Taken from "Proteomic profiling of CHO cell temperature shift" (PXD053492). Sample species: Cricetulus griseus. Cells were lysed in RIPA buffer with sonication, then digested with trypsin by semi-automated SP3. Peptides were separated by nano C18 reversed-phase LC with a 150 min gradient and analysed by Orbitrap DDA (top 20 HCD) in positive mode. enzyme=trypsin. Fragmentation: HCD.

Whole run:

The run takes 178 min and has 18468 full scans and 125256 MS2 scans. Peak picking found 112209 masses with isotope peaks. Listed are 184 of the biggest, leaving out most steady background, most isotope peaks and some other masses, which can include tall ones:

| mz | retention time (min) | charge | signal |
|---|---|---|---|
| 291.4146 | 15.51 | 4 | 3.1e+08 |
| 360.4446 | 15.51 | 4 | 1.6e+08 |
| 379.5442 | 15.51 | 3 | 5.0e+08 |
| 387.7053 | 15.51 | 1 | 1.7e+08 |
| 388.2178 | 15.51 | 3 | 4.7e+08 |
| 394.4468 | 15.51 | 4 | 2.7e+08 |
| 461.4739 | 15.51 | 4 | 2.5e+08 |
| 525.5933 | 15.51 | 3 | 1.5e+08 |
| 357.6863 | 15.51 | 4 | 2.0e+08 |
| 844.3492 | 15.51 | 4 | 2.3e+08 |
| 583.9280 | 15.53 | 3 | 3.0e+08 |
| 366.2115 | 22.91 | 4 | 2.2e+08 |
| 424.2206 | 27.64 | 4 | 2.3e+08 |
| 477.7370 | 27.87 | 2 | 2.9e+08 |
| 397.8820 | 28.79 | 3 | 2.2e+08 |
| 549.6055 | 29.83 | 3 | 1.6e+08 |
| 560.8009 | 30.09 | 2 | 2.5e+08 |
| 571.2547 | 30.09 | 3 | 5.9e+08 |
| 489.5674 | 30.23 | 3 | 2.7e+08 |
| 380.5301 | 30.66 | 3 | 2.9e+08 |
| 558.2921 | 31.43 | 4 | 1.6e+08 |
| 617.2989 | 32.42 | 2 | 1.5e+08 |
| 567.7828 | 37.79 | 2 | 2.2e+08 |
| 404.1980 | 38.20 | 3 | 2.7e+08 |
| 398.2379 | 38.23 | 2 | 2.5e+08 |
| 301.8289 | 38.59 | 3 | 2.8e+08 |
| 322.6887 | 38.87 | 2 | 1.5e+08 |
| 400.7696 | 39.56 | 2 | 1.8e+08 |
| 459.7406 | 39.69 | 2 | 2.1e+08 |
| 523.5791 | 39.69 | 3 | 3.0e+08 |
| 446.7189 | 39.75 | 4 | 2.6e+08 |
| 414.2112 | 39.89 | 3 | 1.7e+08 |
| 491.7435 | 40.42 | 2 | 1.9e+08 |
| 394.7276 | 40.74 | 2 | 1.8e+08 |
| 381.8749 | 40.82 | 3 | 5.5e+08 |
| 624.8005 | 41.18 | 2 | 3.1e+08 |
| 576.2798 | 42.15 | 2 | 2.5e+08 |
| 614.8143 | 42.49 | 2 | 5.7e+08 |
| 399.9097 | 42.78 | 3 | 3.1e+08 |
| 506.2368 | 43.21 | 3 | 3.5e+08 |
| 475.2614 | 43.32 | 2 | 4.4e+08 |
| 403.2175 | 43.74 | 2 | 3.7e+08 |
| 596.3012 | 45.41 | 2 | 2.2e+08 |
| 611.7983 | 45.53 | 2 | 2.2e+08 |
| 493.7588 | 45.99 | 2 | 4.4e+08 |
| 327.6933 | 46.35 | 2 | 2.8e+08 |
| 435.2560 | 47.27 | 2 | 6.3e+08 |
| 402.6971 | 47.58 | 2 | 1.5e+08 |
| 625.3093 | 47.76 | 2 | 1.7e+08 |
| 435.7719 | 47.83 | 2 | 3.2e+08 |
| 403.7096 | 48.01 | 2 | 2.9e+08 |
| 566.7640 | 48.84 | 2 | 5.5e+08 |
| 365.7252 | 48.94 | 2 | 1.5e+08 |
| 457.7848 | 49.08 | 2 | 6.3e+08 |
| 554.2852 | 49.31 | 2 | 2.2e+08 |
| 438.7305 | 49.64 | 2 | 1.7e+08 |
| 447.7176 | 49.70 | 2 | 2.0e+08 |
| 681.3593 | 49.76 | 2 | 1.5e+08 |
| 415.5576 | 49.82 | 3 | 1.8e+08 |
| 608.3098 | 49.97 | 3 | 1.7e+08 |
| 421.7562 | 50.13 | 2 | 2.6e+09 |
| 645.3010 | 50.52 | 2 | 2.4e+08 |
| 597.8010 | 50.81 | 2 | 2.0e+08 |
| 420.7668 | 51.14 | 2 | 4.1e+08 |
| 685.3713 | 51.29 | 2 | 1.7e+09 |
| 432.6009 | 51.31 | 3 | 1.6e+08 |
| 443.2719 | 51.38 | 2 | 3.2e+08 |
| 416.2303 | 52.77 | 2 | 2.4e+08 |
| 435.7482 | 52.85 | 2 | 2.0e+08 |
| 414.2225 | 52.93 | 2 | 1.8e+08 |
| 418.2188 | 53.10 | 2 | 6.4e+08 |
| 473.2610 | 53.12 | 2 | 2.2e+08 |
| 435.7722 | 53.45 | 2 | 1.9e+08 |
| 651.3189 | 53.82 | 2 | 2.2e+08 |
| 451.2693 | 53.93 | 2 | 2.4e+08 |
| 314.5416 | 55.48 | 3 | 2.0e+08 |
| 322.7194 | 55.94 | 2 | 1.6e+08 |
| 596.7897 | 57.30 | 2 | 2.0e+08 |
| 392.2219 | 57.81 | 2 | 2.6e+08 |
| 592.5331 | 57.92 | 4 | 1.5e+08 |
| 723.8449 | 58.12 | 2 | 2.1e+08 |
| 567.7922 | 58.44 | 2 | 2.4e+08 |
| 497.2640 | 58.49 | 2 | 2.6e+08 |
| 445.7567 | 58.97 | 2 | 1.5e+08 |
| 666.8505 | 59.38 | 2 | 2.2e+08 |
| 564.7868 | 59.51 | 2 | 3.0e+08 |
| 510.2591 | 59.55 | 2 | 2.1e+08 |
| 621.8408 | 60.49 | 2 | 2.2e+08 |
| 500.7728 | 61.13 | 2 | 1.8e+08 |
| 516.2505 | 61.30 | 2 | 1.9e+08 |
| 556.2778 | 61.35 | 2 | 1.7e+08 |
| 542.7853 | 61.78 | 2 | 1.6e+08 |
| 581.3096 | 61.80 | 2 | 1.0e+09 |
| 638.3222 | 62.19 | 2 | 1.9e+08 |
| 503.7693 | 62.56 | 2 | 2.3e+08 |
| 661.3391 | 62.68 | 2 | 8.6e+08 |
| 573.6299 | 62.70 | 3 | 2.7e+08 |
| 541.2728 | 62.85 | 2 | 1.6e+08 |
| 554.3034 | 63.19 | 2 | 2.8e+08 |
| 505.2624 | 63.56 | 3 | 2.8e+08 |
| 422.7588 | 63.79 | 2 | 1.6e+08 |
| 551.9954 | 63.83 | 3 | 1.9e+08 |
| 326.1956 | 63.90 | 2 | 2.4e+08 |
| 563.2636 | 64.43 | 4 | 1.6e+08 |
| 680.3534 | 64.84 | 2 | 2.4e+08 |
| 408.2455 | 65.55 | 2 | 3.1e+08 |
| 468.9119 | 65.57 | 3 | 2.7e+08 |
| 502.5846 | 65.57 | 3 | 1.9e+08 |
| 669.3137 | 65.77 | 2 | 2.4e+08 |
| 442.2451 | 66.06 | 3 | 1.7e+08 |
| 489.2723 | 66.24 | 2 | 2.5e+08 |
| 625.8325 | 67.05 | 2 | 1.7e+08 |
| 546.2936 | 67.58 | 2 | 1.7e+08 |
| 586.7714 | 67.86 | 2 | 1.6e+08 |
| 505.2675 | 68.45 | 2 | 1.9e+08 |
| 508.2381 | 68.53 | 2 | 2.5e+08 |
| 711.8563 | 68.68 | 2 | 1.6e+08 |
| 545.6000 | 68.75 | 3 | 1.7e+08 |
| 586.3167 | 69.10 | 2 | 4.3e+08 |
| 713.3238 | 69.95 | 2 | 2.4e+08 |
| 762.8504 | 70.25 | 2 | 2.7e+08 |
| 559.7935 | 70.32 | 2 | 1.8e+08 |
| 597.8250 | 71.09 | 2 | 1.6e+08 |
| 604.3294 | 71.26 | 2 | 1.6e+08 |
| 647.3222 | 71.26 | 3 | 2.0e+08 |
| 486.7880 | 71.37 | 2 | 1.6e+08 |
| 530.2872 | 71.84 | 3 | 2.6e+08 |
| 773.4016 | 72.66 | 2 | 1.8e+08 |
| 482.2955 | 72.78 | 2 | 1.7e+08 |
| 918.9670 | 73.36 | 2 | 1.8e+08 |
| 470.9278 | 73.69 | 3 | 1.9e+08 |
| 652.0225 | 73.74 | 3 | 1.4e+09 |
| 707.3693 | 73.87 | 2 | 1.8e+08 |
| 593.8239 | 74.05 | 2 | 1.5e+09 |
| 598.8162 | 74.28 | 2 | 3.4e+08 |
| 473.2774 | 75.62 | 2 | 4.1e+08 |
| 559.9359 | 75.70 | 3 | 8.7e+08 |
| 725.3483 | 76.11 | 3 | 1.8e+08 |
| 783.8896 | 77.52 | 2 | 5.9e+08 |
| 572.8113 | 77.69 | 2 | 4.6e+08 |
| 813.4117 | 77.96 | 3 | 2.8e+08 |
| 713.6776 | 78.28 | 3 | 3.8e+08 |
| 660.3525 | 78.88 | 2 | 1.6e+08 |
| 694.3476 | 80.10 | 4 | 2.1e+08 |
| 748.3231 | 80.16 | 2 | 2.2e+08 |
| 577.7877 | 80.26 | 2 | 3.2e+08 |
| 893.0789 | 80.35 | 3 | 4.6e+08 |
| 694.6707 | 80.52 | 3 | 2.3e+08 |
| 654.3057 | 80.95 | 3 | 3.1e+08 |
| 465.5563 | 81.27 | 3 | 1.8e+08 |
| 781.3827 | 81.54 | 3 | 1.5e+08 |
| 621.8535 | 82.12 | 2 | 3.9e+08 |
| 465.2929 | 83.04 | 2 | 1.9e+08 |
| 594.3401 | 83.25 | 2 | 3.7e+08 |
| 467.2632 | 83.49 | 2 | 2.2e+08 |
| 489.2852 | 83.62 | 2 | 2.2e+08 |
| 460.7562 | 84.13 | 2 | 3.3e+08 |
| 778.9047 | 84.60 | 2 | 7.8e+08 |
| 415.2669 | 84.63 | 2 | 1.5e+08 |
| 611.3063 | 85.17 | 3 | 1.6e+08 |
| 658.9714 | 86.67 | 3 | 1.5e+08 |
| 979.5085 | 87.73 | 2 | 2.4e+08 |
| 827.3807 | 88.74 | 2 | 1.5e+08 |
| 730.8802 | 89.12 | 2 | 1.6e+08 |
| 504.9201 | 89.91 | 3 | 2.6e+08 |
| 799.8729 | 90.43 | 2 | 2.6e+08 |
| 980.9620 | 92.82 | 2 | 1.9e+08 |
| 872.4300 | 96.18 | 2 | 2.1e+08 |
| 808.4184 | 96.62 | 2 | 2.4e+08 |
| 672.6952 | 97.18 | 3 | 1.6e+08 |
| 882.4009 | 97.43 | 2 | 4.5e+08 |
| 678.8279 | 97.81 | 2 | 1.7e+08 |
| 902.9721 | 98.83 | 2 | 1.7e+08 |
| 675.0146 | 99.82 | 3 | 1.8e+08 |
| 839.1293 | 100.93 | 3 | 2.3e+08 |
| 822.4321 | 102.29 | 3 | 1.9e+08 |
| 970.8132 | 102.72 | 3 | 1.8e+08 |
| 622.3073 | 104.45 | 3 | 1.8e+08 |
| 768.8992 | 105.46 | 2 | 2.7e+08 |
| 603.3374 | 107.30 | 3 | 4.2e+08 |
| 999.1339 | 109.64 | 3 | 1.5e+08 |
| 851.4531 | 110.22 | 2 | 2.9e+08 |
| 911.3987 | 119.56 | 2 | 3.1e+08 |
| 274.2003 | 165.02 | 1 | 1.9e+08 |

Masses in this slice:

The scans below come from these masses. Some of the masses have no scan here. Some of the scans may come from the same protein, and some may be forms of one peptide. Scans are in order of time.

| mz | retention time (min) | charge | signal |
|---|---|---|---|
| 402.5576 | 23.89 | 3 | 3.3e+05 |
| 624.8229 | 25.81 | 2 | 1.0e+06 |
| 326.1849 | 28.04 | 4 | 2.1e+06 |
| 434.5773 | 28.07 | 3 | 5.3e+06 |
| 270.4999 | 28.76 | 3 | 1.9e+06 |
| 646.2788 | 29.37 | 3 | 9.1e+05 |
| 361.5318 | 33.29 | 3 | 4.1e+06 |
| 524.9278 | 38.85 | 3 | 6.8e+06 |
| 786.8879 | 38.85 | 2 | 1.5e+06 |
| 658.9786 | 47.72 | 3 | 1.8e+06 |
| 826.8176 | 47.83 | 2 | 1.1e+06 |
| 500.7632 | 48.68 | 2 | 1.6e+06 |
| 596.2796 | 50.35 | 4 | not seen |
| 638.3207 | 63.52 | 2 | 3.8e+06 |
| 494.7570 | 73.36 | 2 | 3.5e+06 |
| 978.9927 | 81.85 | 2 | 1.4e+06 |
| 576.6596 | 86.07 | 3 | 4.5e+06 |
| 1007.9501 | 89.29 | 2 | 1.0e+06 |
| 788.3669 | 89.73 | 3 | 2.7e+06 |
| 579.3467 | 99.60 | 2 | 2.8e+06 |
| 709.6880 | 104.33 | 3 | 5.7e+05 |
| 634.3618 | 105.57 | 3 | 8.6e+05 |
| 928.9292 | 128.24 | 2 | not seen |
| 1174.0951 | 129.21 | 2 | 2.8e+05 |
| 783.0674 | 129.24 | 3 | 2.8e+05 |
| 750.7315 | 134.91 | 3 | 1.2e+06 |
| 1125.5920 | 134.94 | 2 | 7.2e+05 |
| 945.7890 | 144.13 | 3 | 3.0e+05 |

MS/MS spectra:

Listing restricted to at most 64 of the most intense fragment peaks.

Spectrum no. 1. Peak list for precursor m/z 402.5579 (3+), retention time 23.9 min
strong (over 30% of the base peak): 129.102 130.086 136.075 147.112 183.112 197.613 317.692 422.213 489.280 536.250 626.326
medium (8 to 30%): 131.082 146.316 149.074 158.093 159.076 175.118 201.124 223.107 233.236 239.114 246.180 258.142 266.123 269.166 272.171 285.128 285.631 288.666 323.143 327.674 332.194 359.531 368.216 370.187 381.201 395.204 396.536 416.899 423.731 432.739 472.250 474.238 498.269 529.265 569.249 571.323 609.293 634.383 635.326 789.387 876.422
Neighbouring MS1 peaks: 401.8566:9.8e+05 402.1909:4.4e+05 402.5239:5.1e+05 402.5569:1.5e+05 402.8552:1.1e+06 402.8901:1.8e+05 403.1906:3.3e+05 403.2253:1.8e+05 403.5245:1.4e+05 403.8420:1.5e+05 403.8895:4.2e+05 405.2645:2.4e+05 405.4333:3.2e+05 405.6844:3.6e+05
Matches:
1. EVIETPHKPR (99%)
Peaks accounted for:
| m/z | ion |
|---|---|
| 158.093 | y1-NH3 |
| 175.118 | y1 |
| 201.124 | a2 |
| 269.166 | y4^2 |
| 272.171 | y2 |
| 317.692 | y5^2 |
| 368.216 | y6^2 |
| 423.731 | y7-H2O^2 |
| 432.739 | y7^2 |
| 489.280 | y8^2 |
| 634.383 | y5 |
Apparently also in the isolation window: MQASYQDHVK, charge 3, m/z 402.86; its peaks: y1 147.112, y2 246.180, y4 498.269, y5 626.326, y6 789.387, y7 876.422

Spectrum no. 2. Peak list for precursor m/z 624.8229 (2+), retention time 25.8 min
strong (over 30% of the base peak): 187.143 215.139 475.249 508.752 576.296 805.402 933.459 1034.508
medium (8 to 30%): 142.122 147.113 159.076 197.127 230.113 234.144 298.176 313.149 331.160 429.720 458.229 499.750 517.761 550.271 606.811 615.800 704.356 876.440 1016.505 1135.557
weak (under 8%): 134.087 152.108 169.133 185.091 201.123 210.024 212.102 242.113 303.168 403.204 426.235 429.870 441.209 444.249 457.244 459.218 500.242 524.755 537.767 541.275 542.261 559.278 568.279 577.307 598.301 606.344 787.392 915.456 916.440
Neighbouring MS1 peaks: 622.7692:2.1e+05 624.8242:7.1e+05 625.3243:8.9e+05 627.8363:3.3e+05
Matches:
1. LTTGATQTPGSSK (99%)
Peaks accounted for:
| m/z | ion |
|---|---|
| 147.113 | y1 |
| 159.076 | TG internal |
| 187.143 | a2 |
| 197.127 | b2-H2O |
| 212.102 | TQ-H2O internal |
| 215.139 | b2 |
| 230.113 | TQ internal |
| 234.144 | y2 |
| 242.113 | PGS internal |
| 298.176 | b3-H2O |
| 303.168 | y3-H2O |
| 313.149 | TQT-H2O internal |
| 331.160 | TQT internal |
| 403.204 | y8^2 |
| 426.235 | b5-H2O |
| 429.720 | y9-H2O^2 |
| 444.249 | b5 |
| 457.244 | y5-H2O |
| 458.229 | y5-NH3 |
| 475.249 | y5 |
| 508.752 | y11-H2O^2 |
| 517.761 | y11^2 |
| 568.279 | y12^2 |
| 576.296 | y6 |
| 704.356 | y7 |
| 787.392 | y8-H2O |
| 805.402 | y8 |
| 876.440 | y9 |
| 915.456 | y10-H2O |
| 916.440 | y10-NH3 |
| 933.459 | y10 |
| 1016.505 | y11-H2O |
| 1034.508 | y11 |
| 1135.557 | y12 |

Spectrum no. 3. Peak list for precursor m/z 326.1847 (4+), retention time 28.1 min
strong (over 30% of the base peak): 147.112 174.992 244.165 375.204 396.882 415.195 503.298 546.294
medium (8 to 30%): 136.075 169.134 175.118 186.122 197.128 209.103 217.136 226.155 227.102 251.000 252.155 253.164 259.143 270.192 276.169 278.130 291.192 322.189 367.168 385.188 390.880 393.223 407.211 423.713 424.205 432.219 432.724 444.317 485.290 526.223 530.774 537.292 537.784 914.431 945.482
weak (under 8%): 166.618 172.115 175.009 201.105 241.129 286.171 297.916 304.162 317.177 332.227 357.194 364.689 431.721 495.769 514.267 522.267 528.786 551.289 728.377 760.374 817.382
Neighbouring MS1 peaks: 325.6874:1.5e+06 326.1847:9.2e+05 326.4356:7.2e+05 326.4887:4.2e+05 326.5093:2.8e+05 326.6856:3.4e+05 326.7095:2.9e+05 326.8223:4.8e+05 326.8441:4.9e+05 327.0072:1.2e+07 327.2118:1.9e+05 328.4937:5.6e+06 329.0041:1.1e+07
Matches:
1. IPTRPFEEGKK (95%)
Peaks accounted for:
| m/z | ion |
|---|---|
| 147.112 | y1 |
| 166.618 | y3^2 |
| 297.916 | y10^4 |
| 332.227 | y3 |
| 396.882 | y10^3 |
| 495.769 | y8^2 |
| 514.267 | b9^2 |
| 537.292 | y9-H2O^2 |
| 537.784 | y9-NH3^2 |
| 546.294 | y9^2 |

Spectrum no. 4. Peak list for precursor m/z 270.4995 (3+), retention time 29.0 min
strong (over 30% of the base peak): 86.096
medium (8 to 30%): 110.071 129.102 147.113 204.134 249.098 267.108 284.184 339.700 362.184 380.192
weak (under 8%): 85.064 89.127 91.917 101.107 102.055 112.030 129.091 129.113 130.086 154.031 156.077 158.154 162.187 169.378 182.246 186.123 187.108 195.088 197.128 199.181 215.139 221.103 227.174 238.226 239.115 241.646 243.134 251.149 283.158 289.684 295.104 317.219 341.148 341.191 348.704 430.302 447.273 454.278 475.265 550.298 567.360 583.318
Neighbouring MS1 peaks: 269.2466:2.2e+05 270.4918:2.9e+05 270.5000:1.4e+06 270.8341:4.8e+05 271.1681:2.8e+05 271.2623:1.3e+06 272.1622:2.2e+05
Matches:
1. IEHLIGK (99%)
Peaks accounted for:
| m/z | ion |
|---|---|
| 86.096 | imm. L/I |
| 101.107 | imm. K |
| 102.055 | imm. E |
| 110.071 | imm. H |
| 129.102 | y1-H2O |
| 130.086 | y1-NH3 |
| 147.113 | y1 |
| 186.123 | y2-H2O |
| 187.108 | y2-NH3 |
| 199.181 | LI-CO internal |
| 204.134 | y2 |
| 215.139 | a2 |
| 227.174 | LI internal |
| 239.115 | EH-CO internal |
| 243.134 | b2 |
| 249.098 | EH-H2O internal |
| 251.149 | HL internal |
| 267.108 | EH internal |
| 284.184 | y5^2 |
| 317.219 | y3 |
| 339.700 | y6-H2O^2 |
| 348.704 | y6^2 |
| 362.184 | b3-H2O |
| 380.192 | b3 |
| 430.302 | y4 |
| 475.265 | b4-H2O |
| 567.360 | y5 |

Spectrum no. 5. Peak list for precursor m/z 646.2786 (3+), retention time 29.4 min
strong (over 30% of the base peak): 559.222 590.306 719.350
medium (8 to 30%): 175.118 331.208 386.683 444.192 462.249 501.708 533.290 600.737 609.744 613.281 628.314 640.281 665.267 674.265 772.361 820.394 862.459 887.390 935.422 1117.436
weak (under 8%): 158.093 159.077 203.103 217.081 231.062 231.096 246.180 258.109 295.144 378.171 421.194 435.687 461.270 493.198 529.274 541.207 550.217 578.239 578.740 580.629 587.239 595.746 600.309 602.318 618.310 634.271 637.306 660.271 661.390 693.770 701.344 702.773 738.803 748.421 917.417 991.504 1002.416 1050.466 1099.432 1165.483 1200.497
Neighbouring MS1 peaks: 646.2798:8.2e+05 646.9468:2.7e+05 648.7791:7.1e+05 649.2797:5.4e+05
Matches:
1. KREDAGDDDDTEGAMGVR (99%)
Peaks accounted for:
| m/z | ion |
|---|---|
| 158.093 | y1-NH3 |
| 175.118 | y1 |
| 203.103 | TE-CO internal |
| 217.081 | DT internal |
| 231.062 | DD internal |
| 231.096 | TE internal |
| 258.109 | EGA internal |
| 331.208 | y3 |
| 378.171 | b7-NH3^2 |
| 386.683 | b7^2 |
| 435.687 | b8-NH3^2 |
| 444.192 | b8^2 |
| 462.249 | y4 |
| 493.198 | b9-NH3^2 |
| 501.708 | b9^2 |
| 529.274 | b4 |
| 533.290 | y5 |
| 550.217 | b10-H2O^2 |
| 559.222 | b10^2 |
| 590.306 | y6 |
| 600.309 | b5 |
| 600.737 | b11-H2O^2 |
| 609.744 | b11^2 |
| 640.281 | p-H2O^3 |
| 660.271 | y13-H2O^2 |
| 665.267 | b12-H2O^2 |
| 674.265 | b12^2 |
| 693.770 | b13-H2O^2 |
| 701.344 | y7-H2O |
| 702.773 | b13^2 |
| 719.350 | y7 |
| 772.361 | b7 |
| 820.394 | y8 |
| 887.390 | b8 |
| 917.417 | y9-H2O |
| 935.422 | y9 |
| 1002.416 | b9 |
| 1050.466 | y10 |
| 1099.432 | b10-H2O |
| 1117.436 | b10 |
| 1165.483 | y11 |
| 1200.497 | b11-H2O |

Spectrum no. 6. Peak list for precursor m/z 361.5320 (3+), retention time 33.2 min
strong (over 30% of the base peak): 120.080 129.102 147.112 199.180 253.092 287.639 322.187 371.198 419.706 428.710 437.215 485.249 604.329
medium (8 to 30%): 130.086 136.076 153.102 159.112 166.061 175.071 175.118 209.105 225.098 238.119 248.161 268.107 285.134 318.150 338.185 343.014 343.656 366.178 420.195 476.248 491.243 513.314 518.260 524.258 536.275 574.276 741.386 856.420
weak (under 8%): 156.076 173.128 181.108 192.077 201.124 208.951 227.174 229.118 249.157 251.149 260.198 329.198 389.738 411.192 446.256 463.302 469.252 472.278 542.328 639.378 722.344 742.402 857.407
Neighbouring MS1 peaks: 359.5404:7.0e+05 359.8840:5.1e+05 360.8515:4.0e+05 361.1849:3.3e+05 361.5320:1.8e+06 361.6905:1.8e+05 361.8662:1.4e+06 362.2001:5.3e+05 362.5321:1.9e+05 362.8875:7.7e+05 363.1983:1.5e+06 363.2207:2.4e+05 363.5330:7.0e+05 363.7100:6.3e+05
Matches:
1. LIDHLENTK (99%)
Peaks accounted for:
| m/z | ion |
|---|---|
| 129.102 | y1-H2O |
| 130.086 | y1-NH3 |
| 147.112 | y1 |
| 199.180 | a2 |
| 201.124 | ID-CO internal |
| 225.098 | DH-CO internal |
| 227.174 | b2 |
| 229.118 | ID internal |
| 248.161 | y2 |
| 251.149 | HL internal |
| 253.092 | DH internal |
| 366.178 | IDH internal |
| 371.198 | y6^2 |
| 419.706 | y7-H2O^2 |
| 420.195 | y7-NH3^2 |
| 428.710 | y7^2 |
| 476.248 | y8-H2O^2 |
| 485.249 | y8^2 |
| 491.243 | y4 |
| 604.329 | y5 |
| 741.386 | y6 |
| 856.420 | y7 |

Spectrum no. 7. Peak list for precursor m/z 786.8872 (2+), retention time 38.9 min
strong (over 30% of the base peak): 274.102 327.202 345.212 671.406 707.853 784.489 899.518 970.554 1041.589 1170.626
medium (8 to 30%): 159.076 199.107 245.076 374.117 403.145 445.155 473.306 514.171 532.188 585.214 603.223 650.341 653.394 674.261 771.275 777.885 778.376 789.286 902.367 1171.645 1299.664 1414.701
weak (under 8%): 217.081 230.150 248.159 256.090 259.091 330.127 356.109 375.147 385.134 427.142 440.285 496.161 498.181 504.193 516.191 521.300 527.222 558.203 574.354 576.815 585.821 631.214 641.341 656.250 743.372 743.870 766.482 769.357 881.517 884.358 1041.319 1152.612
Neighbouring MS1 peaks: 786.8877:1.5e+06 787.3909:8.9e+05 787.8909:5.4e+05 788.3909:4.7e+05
Matches:
1. SADEEAADLPTKPTK (99%)
Peaks accounted for:
| m/z | ion |
|---|---|
| 159.076 | b2 |
| 199.107 | PT internal |
| 217.081 | DE-CO internal |
| 230.150 | y2-H2O |
| 245.076 | DE internal |
| 248.159 | y2 |
| 256.090 | b3-H2O |
| 259.091 | EE internal |
| 274.102 | b3 |
| 327.202 | y3-H2O |
| 330.127 | EEA internal |
| 345.212 | y3 |
| 356.109 | DEE-H2O internal |
| 374.117 | DEE internal |
| 375.147 | a4 |
| 385.134 | b4-H2O |
| 403.145 | b4 |
| 440.285 | LPTK internal |
| 445.155 | ADEE internal |
| 473.306 | y4 |
| 504.193 | a5 |
| 514.171 | b5-H2O |
| 521.300 | y10^2 |
| 532.188 | b5 |
| 574.354 | y5 |
| 576.815 | y11-H2O^2 |
| 585.214 | b6-H2O |
| 585.821 | y11^2 |
| 603.223 | b6 |
| 641.341 | y12-H2O^2 |
| 650.341 | y12^2 |
| 653.394 | y6-H2O |
| 656.250 | b7-H2O |
| 671.406 | y6 |
| 674.261 | b7 |
| 707.853 | y13^2 |
| 743.372 | y14^2 |
| 743.870 | y14^2 iso1 |
| 766.482 | y7-H2O |
| 771.275 | b8-H2O |
| 777.885 | p-H2O^2 |
| 778.376 | p-NH3^2 |
| 784.489 | y7 |
| 789.286 | b8 |
| 884.358 | b9-H2O |
| 899.518 | y8 |
| 902.367 | b9 |
| 970.554 | y9 |
| 1041.589 | y10 |
| 1152.612 | y11-H2O |
| 1170.626 | y11 |
| 1299.664 | y12 |
| 1414.701 | y13 |

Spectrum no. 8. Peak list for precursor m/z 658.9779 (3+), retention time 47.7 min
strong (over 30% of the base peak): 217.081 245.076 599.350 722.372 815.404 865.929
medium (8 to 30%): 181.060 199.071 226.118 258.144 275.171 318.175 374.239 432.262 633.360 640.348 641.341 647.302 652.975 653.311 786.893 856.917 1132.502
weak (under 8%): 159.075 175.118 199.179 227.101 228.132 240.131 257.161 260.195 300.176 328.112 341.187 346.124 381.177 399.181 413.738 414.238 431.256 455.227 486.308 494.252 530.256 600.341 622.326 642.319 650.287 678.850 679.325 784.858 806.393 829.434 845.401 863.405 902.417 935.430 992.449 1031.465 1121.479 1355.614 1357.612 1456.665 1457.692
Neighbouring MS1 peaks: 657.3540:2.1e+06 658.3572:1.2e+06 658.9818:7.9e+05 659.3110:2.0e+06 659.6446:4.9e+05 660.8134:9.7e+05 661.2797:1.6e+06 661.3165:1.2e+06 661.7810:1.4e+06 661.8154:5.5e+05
Matches:
1. DETGESLREETEPQVQK (99%)
Peaks accounted for:
| m/z | ion |
|---|---|
| 159.075 | TG internal |
| 217.081 | a2 |
| 226.118 | PQ internal |
| 227.101 | EP internal |
| 228.132 | QV internal |
| 245.076 | b2 |
| 257.161 | y2-H2O |
| 258.144 | y2-NH3 |
| 275.171 | y2 |
| 300.176 | y5^2 |
| 328.112 | b3-H2O |
| 346.124 | b3 |
| 374.239 | y3 |
| 599.350 | y5 |
| 652.975 | p-H2O^3 |
| 653.311 | p-H2O^3 iso1 |
| 678.850 | y11^2 |
| 722.372 | y12^2 |
| 786.893 | y13^2 |
| 806.393 | y14-H2O^2 |
| 815.404 | y14^2 |
| 829.434 | y7 |
| 856.917 | y15-H2O^2 |
| 865.929 | y15^2 |

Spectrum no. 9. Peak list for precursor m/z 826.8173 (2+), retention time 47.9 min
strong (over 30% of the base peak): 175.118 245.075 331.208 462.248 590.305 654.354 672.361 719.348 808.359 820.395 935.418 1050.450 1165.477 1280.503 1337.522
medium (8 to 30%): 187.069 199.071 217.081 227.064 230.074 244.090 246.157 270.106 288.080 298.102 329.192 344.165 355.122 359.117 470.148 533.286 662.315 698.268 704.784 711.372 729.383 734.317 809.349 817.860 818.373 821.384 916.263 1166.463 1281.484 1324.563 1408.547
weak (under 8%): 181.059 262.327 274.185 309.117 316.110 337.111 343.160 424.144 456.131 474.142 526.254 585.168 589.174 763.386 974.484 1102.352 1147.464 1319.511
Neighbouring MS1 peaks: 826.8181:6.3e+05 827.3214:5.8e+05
Relative to scan 5, this peptide measures about 284.19 Da lighter. The peaks in common include that scan's y4, y5, y6, y7, y8, y9, y10 and y11. Shifted by that mass: scan 5's b4 to 245.075 (b2 here), b5 to 316.110 (b3 here).
Matches:
1. EDAGDDDDTEGAMGVR (99%)
Peaks accounted for:
| m/z | ion |
|---|---|
| 175.118 | y1 |
| 187.069 | DA internal |
| 217.081 | a2 |
| 227.064 | b2-H2O |
| 244.090 | DAG internal |
| 245.075 | b2 |
| 274.185 | y2 |
| 288.080 | GDD internal |
| 298.102 | b3-H2O |
| 316.110 | b3 |
| 331.208 | y3 |
| 355.122 | b4-H2O |
| 359.117 | DAGD internal |
| 462.248 | y4 |
| 470.148 | b5-H2O |
| 533.286 | y5 |
| 590.305 | y6 |
| 704.784 | y14^2 |
| 719.348 | y7 |
| 820.395 | y8 |
| 935.418 | y9 |
| 1050.450 | y10 |
| 1147.464 | y11-H2O |
| 1165.477 | y11 |
| 1280.503 | y12 |
| 1319.511 | y13-H2O |
| 1337.522 | y13 |
| 1408.547 | y14 |

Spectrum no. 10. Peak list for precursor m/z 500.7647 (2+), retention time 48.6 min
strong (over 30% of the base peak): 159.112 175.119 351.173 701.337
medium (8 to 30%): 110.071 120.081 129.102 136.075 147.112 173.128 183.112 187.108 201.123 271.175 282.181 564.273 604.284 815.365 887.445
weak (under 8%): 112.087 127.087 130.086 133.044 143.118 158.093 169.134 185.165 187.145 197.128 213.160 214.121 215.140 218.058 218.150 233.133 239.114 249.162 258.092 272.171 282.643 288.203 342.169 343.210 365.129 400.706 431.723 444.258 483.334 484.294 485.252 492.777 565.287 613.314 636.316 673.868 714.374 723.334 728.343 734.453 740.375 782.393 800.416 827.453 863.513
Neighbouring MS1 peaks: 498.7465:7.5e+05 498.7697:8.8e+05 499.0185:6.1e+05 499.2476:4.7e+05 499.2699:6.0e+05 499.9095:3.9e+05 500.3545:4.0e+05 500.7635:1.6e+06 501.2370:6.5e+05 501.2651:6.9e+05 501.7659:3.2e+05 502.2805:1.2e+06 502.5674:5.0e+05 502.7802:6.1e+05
Matches:
1. LSVPC[Carbamidomethyl]TPAR (99%)
Peaks accounted for:
| m/z | ion |
|---|---|
| 112.087 | imm. R-NH3 |
| 133.044 | imm. C(cam) |
| 158.093 | y1-NH3 |
| 159.112 | SV-CO internal |
| 169.134 | VP-CO internal |
| 173.128 | a2 |
| 175.119 | y1 |
| 183.112 | b2-H2O |
| 187.108 | SV internal |
| 197.128 | VP internal |
| 201.123 | b2 |
| 214.121 | y4-NH3^2 |
| 258.092 | PC[Carbamidomethyl] internal |
| 282.181 | b3-H2O |
| 342.169 | y6-H2O^2 |
| 343.210 | y3 |
| 351.173 | y6^2 |
| 400.706 | y7^2 |
| 444.258 | y4 |
| 604.284 | y5 |
| 701.337 | y6 |
| 782.393 | y7-H2O |
| 800.416 | y7 |
| 887.445 | y8 |

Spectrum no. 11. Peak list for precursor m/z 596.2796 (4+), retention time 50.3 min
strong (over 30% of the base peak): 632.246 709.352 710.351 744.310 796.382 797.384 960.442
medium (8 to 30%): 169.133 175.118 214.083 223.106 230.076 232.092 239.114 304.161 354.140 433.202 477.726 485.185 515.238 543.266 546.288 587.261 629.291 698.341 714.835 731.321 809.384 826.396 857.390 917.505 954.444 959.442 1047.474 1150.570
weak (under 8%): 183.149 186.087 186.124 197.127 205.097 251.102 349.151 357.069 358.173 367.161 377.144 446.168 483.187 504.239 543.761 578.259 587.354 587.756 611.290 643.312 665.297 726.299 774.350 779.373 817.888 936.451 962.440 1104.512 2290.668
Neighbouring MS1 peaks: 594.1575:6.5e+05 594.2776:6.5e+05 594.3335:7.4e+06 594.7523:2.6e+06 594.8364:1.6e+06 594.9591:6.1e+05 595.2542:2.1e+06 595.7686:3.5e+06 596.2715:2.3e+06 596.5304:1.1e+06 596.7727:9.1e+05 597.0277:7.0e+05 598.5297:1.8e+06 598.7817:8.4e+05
Matches:
1. THDMFVSDNGKPVPLDEESHK (99%)
Peaks accounted for:
| m/z | ion |
|---|---|
| 239.114 | b2 |
| 354.140 | b3 |
| 477.726 | y8^2 |
| 485.185 | b4 |
| 611.290 | y5-H2O |
| 629.291 | y5 |
| 632.246 | b5 |
| 665.297 | b12^2 |
| 714.835 | b13^2 |
| 726.299 | y6-H2O |
| 731.321 | b6 |
| 744.310 | y6 |
| 817.888 | y15-NH3^2 |
| 826.396 | y15^2 |
| 857.390 | y7 |
| 936.451 | y8-H2O |
| 954.444 | y8 |
| 1150.570 | y10 |
Apparently also in the isolation window: SGSYSYLEER, charge 2, m/z 595.77; its peaks: y1 175.118, b3 232.092, y2 304.161, y3 433.202, y4 546.288, y5 709.352, y6 796.382, y7 959.442

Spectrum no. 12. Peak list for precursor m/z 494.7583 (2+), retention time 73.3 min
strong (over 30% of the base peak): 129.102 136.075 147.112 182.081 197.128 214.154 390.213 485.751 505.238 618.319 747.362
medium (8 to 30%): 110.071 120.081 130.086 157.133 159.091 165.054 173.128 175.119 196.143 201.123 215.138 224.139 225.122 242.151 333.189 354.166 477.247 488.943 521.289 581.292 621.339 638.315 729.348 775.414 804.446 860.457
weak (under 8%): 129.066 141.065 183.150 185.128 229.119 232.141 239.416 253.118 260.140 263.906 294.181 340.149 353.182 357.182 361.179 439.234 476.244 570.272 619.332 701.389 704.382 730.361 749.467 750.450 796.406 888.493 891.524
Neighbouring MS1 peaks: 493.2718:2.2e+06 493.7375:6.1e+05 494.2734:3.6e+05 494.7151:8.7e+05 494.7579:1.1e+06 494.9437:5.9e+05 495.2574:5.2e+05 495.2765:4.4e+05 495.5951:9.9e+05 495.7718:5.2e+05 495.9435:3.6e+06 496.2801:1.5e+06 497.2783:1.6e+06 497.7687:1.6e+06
Matches:
1. QLELDGWK (99%)
Peaks accounted for:
| m/z | ion |
|---|---|
| 129.102 | y1-H2O |
| 130.086 | y1-NH3 |
| 147.112 | y1 |
| 159.091 | imm. W |
| 201.123 | LD-CO internal |
| 214.154 | a2 |
| 224.139 | b2-H2O |
| 225.122 | b2-NH3 |
| 229.119 | LD internal |
| 242.151 | b2 |
| 333.189 | y2 |
| 353.182 | b3-H2O |
| 354.166 | b3-NH3 |
| 390.213 | y3 |
| 485.751 | p-H2O^2 |
| 505.238 | y4 |
| 581.292 | b5-H2O |
| 618.319 | y5 |
| 638.315 | b6-H2O |
| 729.348 | y6-H2O |
| 747.362 | y6 |
| 860.457 | y7 |

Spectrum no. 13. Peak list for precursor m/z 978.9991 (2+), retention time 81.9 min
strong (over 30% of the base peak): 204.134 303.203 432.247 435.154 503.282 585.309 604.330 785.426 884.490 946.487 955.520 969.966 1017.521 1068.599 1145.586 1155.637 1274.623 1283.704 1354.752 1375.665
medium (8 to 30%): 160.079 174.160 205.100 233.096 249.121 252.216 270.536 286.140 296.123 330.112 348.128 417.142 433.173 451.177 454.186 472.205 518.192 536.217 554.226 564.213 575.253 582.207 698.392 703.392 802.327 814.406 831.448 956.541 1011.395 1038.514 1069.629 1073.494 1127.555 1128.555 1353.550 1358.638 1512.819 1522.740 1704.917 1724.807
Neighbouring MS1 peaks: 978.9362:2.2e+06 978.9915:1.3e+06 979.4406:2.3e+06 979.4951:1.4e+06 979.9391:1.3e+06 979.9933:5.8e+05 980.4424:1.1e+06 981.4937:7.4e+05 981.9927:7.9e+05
Matches:
1. MPSESAAQSLAVSLPNQAR (90%)
Peaks accounted for:
| m/z | ion |
|---|---|
| 472.205 | PSESA internal |
| 585.309 | y5 |
| 698.392 | y6 |
| 785.426 | y7 |
| 802.327 | b8 |
| 884.490 | y8 |
| 955.520 | y9 |
| 1068.599 | y10 |
| 1073.494 | b11 |
| 1155.637 | y11 |
| 1283.704 | y12 |
| 1354.752 | y13 |
| 1512.819 | y15 |
Apparently also in the isolation window: MTDSFTEQADQVTAEVGK, charge 2, m/z 978.94; its peaks: y2 204.134, b2 233.096, y3 303.203, y4 432.247, b4 435.154, y5 503.282, y6 604.330, y7 703.392, y9 946.487, y10 1017.521, y12 1274.623, b12 1353.550, y13 1375.665, y14 1522.740

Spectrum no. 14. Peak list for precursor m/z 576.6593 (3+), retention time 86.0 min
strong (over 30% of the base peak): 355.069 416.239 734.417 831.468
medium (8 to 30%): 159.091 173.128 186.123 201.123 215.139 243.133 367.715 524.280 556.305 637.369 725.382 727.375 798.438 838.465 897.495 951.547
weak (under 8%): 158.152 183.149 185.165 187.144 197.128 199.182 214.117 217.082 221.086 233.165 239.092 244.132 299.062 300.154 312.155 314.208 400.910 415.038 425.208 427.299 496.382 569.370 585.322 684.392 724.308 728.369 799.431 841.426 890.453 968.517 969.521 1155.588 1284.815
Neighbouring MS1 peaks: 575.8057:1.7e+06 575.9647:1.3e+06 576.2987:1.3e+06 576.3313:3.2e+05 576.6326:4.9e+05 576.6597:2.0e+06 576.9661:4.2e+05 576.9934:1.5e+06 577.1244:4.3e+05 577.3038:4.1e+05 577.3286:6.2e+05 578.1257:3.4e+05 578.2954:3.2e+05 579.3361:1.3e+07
Matches:
1. NVDKVLEVPPIVYSR (99%)
Peaks accounted for:
| m/z | ion |
|---|---|
| 186.123 | a2 |
| 197.128 | VP internal |
| 214.117 | b2 |
| 215.139 | LE-CO internal |
| 243.133 | LE internal |
| 367.715 | y6^2 |
| 416.239 | y7^2 |
| 425.208 | y3 |
| 524.280 | y4 |
| 556.305 | b5 |
| 637.369 | y5 |
| 734.417 | y6 |
| 798.438 | b7 |
| 831.468 | y7 |
| 897.495 | b8 |

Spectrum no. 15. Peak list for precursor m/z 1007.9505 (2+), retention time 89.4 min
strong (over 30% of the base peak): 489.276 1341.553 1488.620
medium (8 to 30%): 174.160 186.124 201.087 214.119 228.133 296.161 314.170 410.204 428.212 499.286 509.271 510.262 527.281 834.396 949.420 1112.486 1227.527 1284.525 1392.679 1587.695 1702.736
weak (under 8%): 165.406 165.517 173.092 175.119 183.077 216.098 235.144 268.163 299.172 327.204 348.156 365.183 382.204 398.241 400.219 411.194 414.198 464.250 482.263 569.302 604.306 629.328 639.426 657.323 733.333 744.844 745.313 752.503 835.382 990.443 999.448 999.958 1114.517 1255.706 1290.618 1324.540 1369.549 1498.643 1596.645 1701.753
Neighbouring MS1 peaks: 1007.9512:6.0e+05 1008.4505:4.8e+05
Matches:
1. EALNVFGGDYDTEDGTGVR (99%)
Peaks accounted for:
| m/z | ion |
|---|---|
| 173.092 | a2 |
| 175.119 | y1 |
| 183.077 | b2-H2O |
| 186.124 | NV-CO internal |
| 201.087 | b2 |
| 214.119 | NV internal |
| 216.098 | GTG internal |
| 228.133 | LN internal |
| 296.161 | b3-H2O |
| 299.172 | ALN internal |
| 314.170 | b3 |
| 327.204 | LNV internal |
| 398.241 | ALNV internal |
| 400.219 | a4 |
| 410.204 | b4-H2O |
| 428.212 | b4 |
| 489.276 | y5 |
| 499.286 | a5 |
| 509.271 | b5-H2O |
| 510.262 | b5-NH3 |
| 527.281 | b5 |
| 604.306 | y6 |
| 657.323 | b6-NH3 |
| 834.396 | y8 |
| 949.420 | y9 |
| 999.448 | p-NH3^2 |
| 999.958 | p-NH3^2 iso1 |
| 1112.486 | y10 |
| 1284.525 | y12 |
| 1324.540 | y13-NH3 |
| 1341.553 | y13 |
| 1488.620 | y14 |
| 1587.695 | y15 |
| 1701.753 | y16 |

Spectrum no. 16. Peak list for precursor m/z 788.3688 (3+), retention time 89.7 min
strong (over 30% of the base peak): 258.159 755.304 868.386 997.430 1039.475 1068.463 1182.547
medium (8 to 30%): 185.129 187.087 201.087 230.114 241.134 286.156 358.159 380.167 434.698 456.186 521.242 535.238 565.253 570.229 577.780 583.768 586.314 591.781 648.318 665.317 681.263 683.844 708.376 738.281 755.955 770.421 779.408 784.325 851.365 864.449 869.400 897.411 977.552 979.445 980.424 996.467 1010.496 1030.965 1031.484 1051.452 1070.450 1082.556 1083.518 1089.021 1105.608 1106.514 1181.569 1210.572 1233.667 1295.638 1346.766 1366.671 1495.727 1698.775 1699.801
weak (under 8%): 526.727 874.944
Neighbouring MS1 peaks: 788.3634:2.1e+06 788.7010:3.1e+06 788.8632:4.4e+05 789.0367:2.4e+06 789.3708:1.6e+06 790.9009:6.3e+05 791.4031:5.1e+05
Matches:
1. WVGGQHPC[Carbamidomethyl]FIIAEIGQNHQGD (99%)
Peaks accounted for:
| m/z | ion |
|---|---|
| 185.129 | IA internal |
| 201.087 | AE internal |
| 258.159 | a2 |
| 286.156 | b2 |
| 380.167 | QNH internal |
| 434.698 | y8^2 |
| 456.186 | y4 |
| 526.727 | b9-NH3^2 |
| 535.238 | b9^2 |
| 570.229 | y5 |
| 591.781 | b10^2 |
| 648.318 | b11^2 |
| 665.317 | b6 |
| 681.263 | y6-NH3 |
| 683.844 | b12^2 |
| 738.281 | y7-NH3 |
| 755.304 | y7 |
| 851.365 | y8-NH3 |
| 868.386 | y8 |
| 980.424 | y9-NH3 |
| 997.430 | y9 |
| 1030.965 | y19-NH3^2 |
| 1039.475 | y19^2 |
| 1051.452 | b9-H2O |
| 1068.463 | y10 |
| 1089.021 | y20^2 |
| 1106.514 | b20-H2O^2 |
| 1181.569 | y11 |
| 1182.547 | b10 |
| 1295.638 | b11 |
| 1366.671 | b12 |
| 1495.727 | b13 |
| 1698.775 | y15 |

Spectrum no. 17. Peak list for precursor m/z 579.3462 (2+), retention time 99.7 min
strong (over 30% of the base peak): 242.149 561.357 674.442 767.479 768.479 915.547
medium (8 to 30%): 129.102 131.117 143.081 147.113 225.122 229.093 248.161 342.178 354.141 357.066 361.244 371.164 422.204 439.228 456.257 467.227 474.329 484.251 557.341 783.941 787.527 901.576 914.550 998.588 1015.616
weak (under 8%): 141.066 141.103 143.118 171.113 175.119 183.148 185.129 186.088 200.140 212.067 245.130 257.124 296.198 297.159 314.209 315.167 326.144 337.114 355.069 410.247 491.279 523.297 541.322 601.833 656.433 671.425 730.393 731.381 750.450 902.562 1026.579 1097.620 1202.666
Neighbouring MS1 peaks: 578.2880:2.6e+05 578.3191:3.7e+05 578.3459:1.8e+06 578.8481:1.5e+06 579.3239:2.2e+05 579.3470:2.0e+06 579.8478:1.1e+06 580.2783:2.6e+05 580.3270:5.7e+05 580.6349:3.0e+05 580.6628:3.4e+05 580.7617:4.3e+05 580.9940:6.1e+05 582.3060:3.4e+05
Matches:
1. AANNILSLLTK (99%)
Peaks accounted for:
| m/z | ion |
|---|---|
| 129.102 | y1-H2O |
| 143.081 | b2 |
| 147.113 | y1 |
| 248.161 | y2 |
| 257.124 | b3 |
| 296.198 | ILS-H2O internal |
| 314.209 | ILS internal |
| 342.178 | NNI internal |
| 354.141 | b4-NH3 |
| 361.244 | y3 |
| 371.164 | b4 |
| 456.257 | a5 |
| 467.227 | b5-NH3 |
| 474.329 | y4 |
| 484.251 | b5 |
| 561.357 | y5 |
| 656.433 | y6-H2O |
| 674.442 | y6 |
| 787.527 | y7 |
| 901.576 | y8 |
| 998.588 | y9-NH3 |
| 1015.616 | y9 |

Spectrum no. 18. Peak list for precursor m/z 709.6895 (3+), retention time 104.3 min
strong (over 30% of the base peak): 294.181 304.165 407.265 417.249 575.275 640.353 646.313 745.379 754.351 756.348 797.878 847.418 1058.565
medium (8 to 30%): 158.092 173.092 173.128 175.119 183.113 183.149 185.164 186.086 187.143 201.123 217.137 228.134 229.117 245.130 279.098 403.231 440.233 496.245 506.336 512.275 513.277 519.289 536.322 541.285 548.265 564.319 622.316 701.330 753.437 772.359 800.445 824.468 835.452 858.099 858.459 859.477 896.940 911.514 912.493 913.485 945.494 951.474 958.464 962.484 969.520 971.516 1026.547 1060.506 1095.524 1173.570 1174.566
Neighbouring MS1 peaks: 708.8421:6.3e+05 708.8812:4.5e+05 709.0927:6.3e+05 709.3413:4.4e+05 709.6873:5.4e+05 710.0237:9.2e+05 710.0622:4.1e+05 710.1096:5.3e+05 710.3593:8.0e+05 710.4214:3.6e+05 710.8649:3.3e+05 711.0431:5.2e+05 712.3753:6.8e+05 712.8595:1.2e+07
Matches:
1. NAAEEQLPSELSLVAGDVER (99%)
Peaks accounted for:
| m/z | ion |
|---|---|
| 158.092 | a2 |
| 175.119 | y1 |
| 186.086 | b2 |
| 228.134 | VAG internal |
| 304.165 | y2 |
| 403.231 | y3 |
| 575.275 | y5 |
| 646.313 | y6 |
| 745.379 | y7 |
| 756.348 | b7 |
| 858.459 | y8 |
| 945.494 | y9 |
| 962.484 | y18-H2O^2 |
| 1058.565 | y10 |
Apparently also in the isolation window: TKDLPITEAVFSALVTGHAR, charge 3, m/z 709.39; its peaks: y4 440.233, y5 541.285, y6 640.353, y7 753.437, y8 824.468, b9 969.520

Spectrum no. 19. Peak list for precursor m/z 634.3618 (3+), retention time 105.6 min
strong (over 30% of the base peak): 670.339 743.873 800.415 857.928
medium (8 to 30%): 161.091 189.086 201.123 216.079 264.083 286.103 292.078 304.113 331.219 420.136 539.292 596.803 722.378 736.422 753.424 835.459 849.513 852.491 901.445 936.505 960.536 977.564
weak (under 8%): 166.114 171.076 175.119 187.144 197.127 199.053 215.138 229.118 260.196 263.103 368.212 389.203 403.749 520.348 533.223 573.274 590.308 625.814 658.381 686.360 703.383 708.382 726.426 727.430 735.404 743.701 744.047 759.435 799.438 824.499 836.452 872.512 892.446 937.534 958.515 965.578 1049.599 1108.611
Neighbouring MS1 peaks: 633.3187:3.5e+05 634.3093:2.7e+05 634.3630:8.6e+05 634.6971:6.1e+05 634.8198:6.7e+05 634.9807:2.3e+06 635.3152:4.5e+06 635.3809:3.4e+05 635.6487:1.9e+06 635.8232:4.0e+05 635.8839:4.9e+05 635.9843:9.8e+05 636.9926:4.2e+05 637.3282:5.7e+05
Matches:
1. VRIPEGTVLTLDM[Oxidation]LTVK (90%)
Peaks accounted for:
| m/z | ion |
|---|---|
| 368.212 | b7-H2O^2 |
| 658.381 | y6-CH4SO |
| 722.378 | y6 |
| 753.424 | b7 |
| 824.499 | a8 |
| 835.459 | y7 |
| 852.491 | b8 |
| 872.512 | y8-CH4SO |
| 936.505 | y8 |
| 965.578 | b9 |
| 1049.599 | y9 |
Apparently also in the isolation window: C[Carbamidomethyl]MQLTDFILK, charge 2, m/z 634.82; its peaks: y2 260.196, b2 292.078, b3 420.136, y4 520.348, b4 533.223, y6 736.422, y7 849.513, y8 977.564, y9 1108.611

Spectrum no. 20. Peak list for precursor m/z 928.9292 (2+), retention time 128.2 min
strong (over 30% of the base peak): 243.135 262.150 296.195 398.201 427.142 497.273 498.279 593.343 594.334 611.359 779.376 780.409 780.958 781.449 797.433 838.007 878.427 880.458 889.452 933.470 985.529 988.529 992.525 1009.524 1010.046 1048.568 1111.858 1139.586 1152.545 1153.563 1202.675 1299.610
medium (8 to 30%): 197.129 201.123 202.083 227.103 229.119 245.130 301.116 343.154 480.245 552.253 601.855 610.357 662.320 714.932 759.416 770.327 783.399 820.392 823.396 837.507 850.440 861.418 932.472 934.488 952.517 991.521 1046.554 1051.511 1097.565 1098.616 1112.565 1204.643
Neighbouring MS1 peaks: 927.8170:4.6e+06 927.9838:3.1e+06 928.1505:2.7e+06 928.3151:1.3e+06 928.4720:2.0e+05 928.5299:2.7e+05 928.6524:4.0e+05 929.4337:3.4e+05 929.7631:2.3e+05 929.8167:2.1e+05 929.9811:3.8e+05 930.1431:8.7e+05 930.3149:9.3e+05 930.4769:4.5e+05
Matches:
1. EAEDLFTDLENTFQGK (90%)
Peaks accounted for:
| m/z | ion |
|---|---|
| 427.142 | b4-H2O |
| 820.392 | y14-NH3^2 |
| 823.396 | y7 |
| 1051.511 | y9 |
| 1152.545 | y10 |
| 1299.610 | y11 |

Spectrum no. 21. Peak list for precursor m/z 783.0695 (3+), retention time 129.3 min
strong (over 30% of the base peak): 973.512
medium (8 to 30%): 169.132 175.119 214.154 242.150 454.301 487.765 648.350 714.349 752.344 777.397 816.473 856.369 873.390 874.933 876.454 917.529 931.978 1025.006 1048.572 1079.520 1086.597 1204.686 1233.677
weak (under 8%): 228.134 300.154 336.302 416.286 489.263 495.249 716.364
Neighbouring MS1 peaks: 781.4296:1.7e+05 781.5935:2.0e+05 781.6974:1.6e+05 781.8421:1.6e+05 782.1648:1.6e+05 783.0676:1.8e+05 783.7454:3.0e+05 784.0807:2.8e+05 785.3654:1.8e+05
Matches:
1. QLDVSSNELQFLPVELC[Carbamidomethyl]SLR (90%)
Peaks accounted for:
| m/z | ion |
|---|---|
| 175.119 | y1 |
| 214.154 | a2 |
| 242.150 | b2 |
| 648.350 | y5 |
| 777.397 | y6 |
| 856.369 | b8-NH3 |
| 873.390 | b8 |
| 876.454 | y7 |
| 973.512 | y8 |
| 1086.597 | y9 |

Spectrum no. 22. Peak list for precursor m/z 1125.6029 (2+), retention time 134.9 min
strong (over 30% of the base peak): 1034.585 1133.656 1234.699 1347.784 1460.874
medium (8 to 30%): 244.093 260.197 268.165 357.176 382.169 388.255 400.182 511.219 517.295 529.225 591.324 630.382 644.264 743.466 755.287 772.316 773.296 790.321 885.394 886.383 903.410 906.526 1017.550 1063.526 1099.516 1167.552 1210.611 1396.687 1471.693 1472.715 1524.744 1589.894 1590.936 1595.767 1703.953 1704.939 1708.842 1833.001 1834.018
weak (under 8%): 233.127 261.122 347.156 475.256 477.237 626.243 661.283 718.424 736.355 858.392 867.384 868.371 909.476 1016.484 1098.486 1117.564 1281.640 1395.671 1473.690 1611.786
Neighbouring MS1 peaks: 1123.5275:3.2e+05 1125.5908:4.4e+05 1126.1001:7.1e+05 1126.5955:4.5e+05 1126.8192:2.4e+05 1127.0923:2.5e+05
Matches:
1. TTGSAENEILTVQYLLEQIK (90%)
Peaks accounted for:
| m/z | ion |
|---|---|
| 244.093 | EN internal |
| 260.197 | y2 |
| 347.156 | b4 |
| 357.176 | NEI internal |
| 388.255 | y3 |
| 400.182 | b5-H2O |
| 517.295 | y4 |
| 529.225 | b6-H2O |
| 630.382 | y5 |
| 661.283 | b7 |
| 743.466 | y6 |
| 772.316 | b8-H2O |
| 773.296 | b8-NH3 |
| 790.321 | b8 |
| 885.394 | b9-H2O |
| 886.383 | b9-NH3 |
| 903.410 | b9 |
| 906.526 | y7 |
| 1016.484 | b10 |
| 1017.550 | y8-NH3 |
| 1034.585 | y8 |
| 1099.516 | b11-H2O |
| 1133.656 | y9 |
| 1234.699 | y10 |
| 1347.784 | y11 |
| 1460.874 | y12 |
| 1589.894 | y13 |
| 1703.953 | y14 |
| 1833.001 | y15 |
| 1834.018 | y15 iso1 |

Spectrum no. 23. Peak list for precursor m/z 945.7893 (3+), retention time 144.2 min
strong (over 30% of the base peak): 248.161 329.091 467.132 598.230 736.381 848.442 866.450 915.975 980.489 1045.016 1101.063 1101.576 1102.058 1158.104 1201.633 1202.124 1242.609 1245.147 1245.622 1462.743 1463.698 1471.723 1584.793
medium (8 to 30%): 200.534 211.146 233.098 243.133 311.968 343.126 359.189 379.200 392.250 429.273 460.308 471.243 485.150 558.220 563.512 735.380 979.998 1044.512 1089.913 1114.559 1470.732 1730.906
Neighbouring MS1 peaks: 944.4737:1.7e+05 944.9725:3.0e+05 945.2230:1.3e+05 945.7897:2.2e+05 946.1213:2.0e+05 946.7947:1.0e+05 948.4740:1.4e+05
Matches:
1. EGC[Carbamidomethyl]SSLLEEVFLDLEQ[Deamidated]HLNELMTK (75%)
2. EGC[Carbamidomethyl]SSLLEEVFLDLEQHLN[Deamidated]ELMTK (10%)
Positional isomers that this scan does not fully resolve.
Peaks accounted for under the best match:
| m/z | ion |
|---|---|
| 233.098 | MT internal |
| 248.161 | y2 |
| 329.091 | b3-H2O |
| 359.189 | y6-H2O^2 |
| 379.200 | y3 |
| 735.380 | y6 |
| 848.442 | y7 |
| 866.450 | y14^2 |
| 915.975 | y15^2 |
| 980.489 | y16^2 |
| 1045.016 | y17^2 |
| 1101.576 | y18^2 |
| 1114.559 | y9 |
| 1158.104 | y19^2 |
| 1201.633 | y20^2 |
| 1202.124 | y20^2 iso1 |
| 1245.147 | y21^2 |
| 1471.723 | y12 |
| 1584.793 | y13 |

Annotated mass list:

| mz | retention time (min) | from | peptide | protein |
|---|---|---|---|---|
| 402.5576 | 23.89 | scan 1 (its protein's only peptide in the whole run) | EVIETPHKPR | Orc6 (rests on one peptide) |
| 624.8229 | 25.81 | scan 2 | LTTGATQTPGSSK | Nusap1 |
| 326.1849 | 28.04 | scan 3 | IPTRPFEEGKK | Gorasp2 |
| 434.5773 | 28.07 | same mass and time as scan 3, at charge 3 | IPTRPFEEGKK | Gorasp2 |
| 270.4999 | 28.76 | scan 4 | IEHLIGK | Ddx47 |
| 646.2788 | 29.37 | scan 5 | KREDAGDDDDTEGAMGVR | Ddx47 |
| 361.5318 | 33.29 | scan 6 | LIDHLENTK | Ddx47 |
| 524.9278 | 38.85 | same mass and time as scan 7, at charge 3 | SADEEAADLPTKPTK | PEST proteolytic signal-containing nuclear protein (G3HSH0) |
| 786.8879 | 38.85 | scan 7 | SADEEAADLPTKPTK | PEST proteolytic signal-containing nuclear protein (G3HSH0) |
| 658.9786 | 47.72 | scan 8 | DETGESLREETEPQVQK | Thumpd3 |
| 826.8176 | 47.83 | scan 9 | EDAGDDDDTEGAMGVR | Ddx47 |
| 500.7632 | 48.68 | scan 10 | LSVPC[Carbamidomethyl]TPAR | Nusap1 |
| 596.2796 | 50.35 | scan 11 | THDMFVSDNGKPVPLDEESHK | Plrg1 |
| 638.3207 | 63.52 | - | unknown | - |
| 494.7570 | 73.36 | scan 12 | QLELDGWK | a variant or close relative of PEST proteolytic signal-containing nuclear protein (G3HSH0) |
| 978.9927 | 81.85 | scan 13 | MPSESAAQSLAVSLPNQAR | Plrg1 |
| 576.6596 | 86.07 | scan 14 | NVDKVLEVPPIVYSR | Acot7 |
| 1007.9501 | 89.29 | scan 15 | EALNVFGGDYDTEDGTGVR | Gale |
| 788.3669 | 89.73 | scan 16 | WVGGQHPC[Carbamidomethyl]FIIAEIGQNHQGD | Nans |
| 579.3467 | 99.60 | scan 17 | AANNILSLLTK | Thumpd3 |
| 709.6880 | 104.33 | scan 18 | NAAEEQLPSELSLVAGDVER | Lrch4 |
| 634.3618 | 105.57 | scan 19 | VRIPEGTVLTLDM[Oxidation]LTVK | Nans |
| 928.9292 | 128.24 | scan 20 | EAEDLFTDLENTFQGK | Tubgcp3 |
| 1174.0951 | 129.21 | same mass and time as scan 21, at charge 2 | QLDVSSNELQFLPVELC[Carbamidomethyl]SLR | Lrch4 |
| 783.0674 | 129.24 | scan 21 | QLDVSSNELQFLPVELC[Carbamidomethyl]SLR | Lrch4 |
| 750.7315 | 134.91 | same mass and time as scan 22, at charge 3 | TTGSAENEILTVQYLLEQIK | Ermp1 |
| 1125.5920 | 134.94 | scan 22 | TTGSAENEILTVQYLLEQIK | Ermp1 |
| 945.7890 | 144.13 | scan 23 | EGC[Carbamidomethyl]SSLLEEVFLDLEQ[Deamidated]HLNELMTK (site uncertain) | Exoc3 |

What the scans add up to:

- Scans 2 and 10: 2 peptides of Nucleolar and spindle-associated protein 1 (Nusap1, G3H104). These scans cover residues 241-249 and 348-360 of its 448 residues.
- Scans 4, 5, 6 and 9: 4 peptides of Probable ATP-dependent RNA helicase DDX47 (Ddx47, A0A8C2MCS3). These scans cover residues 153-161, 378-384 and 424-441 of its 455 residues.
- Scans 7 and 12: 2 peptides of PEST proteolytic signal-containing nuclear protein (I79_013801, G3HSH0) or of its close relatives.
- Scans 8 and 17: 2 peptides of tRNA (guanine(6)-N(2))-methyltransferase THUMP3 (Thumpd3, A0A8C2QP91). These scans cover residues 210-226 and 359-369 of its 503 residues.
- Scans 11 and 13: 2 peptides of Pleiotropic regulator 1 (Plrg1, A0A8C2M149). These scans cover residues 35-55 and 131-149 of its 528 residues.
- Scans 16 and 19: 2 peptides of N-acetylneuraminate-9-phosphate synthase (Nans, A0A8C2N8U5). These scans cover residues 12-32 and 299-315 of its 359 residues.
- Scans 18 and 21: 2 peptides of Leucine-rich repeat and calponin homology domain-containing protein 4 (Lrch4, A0A3L7HPC6). These scans cover residues 163-182 and 369-388 of its 682 residues.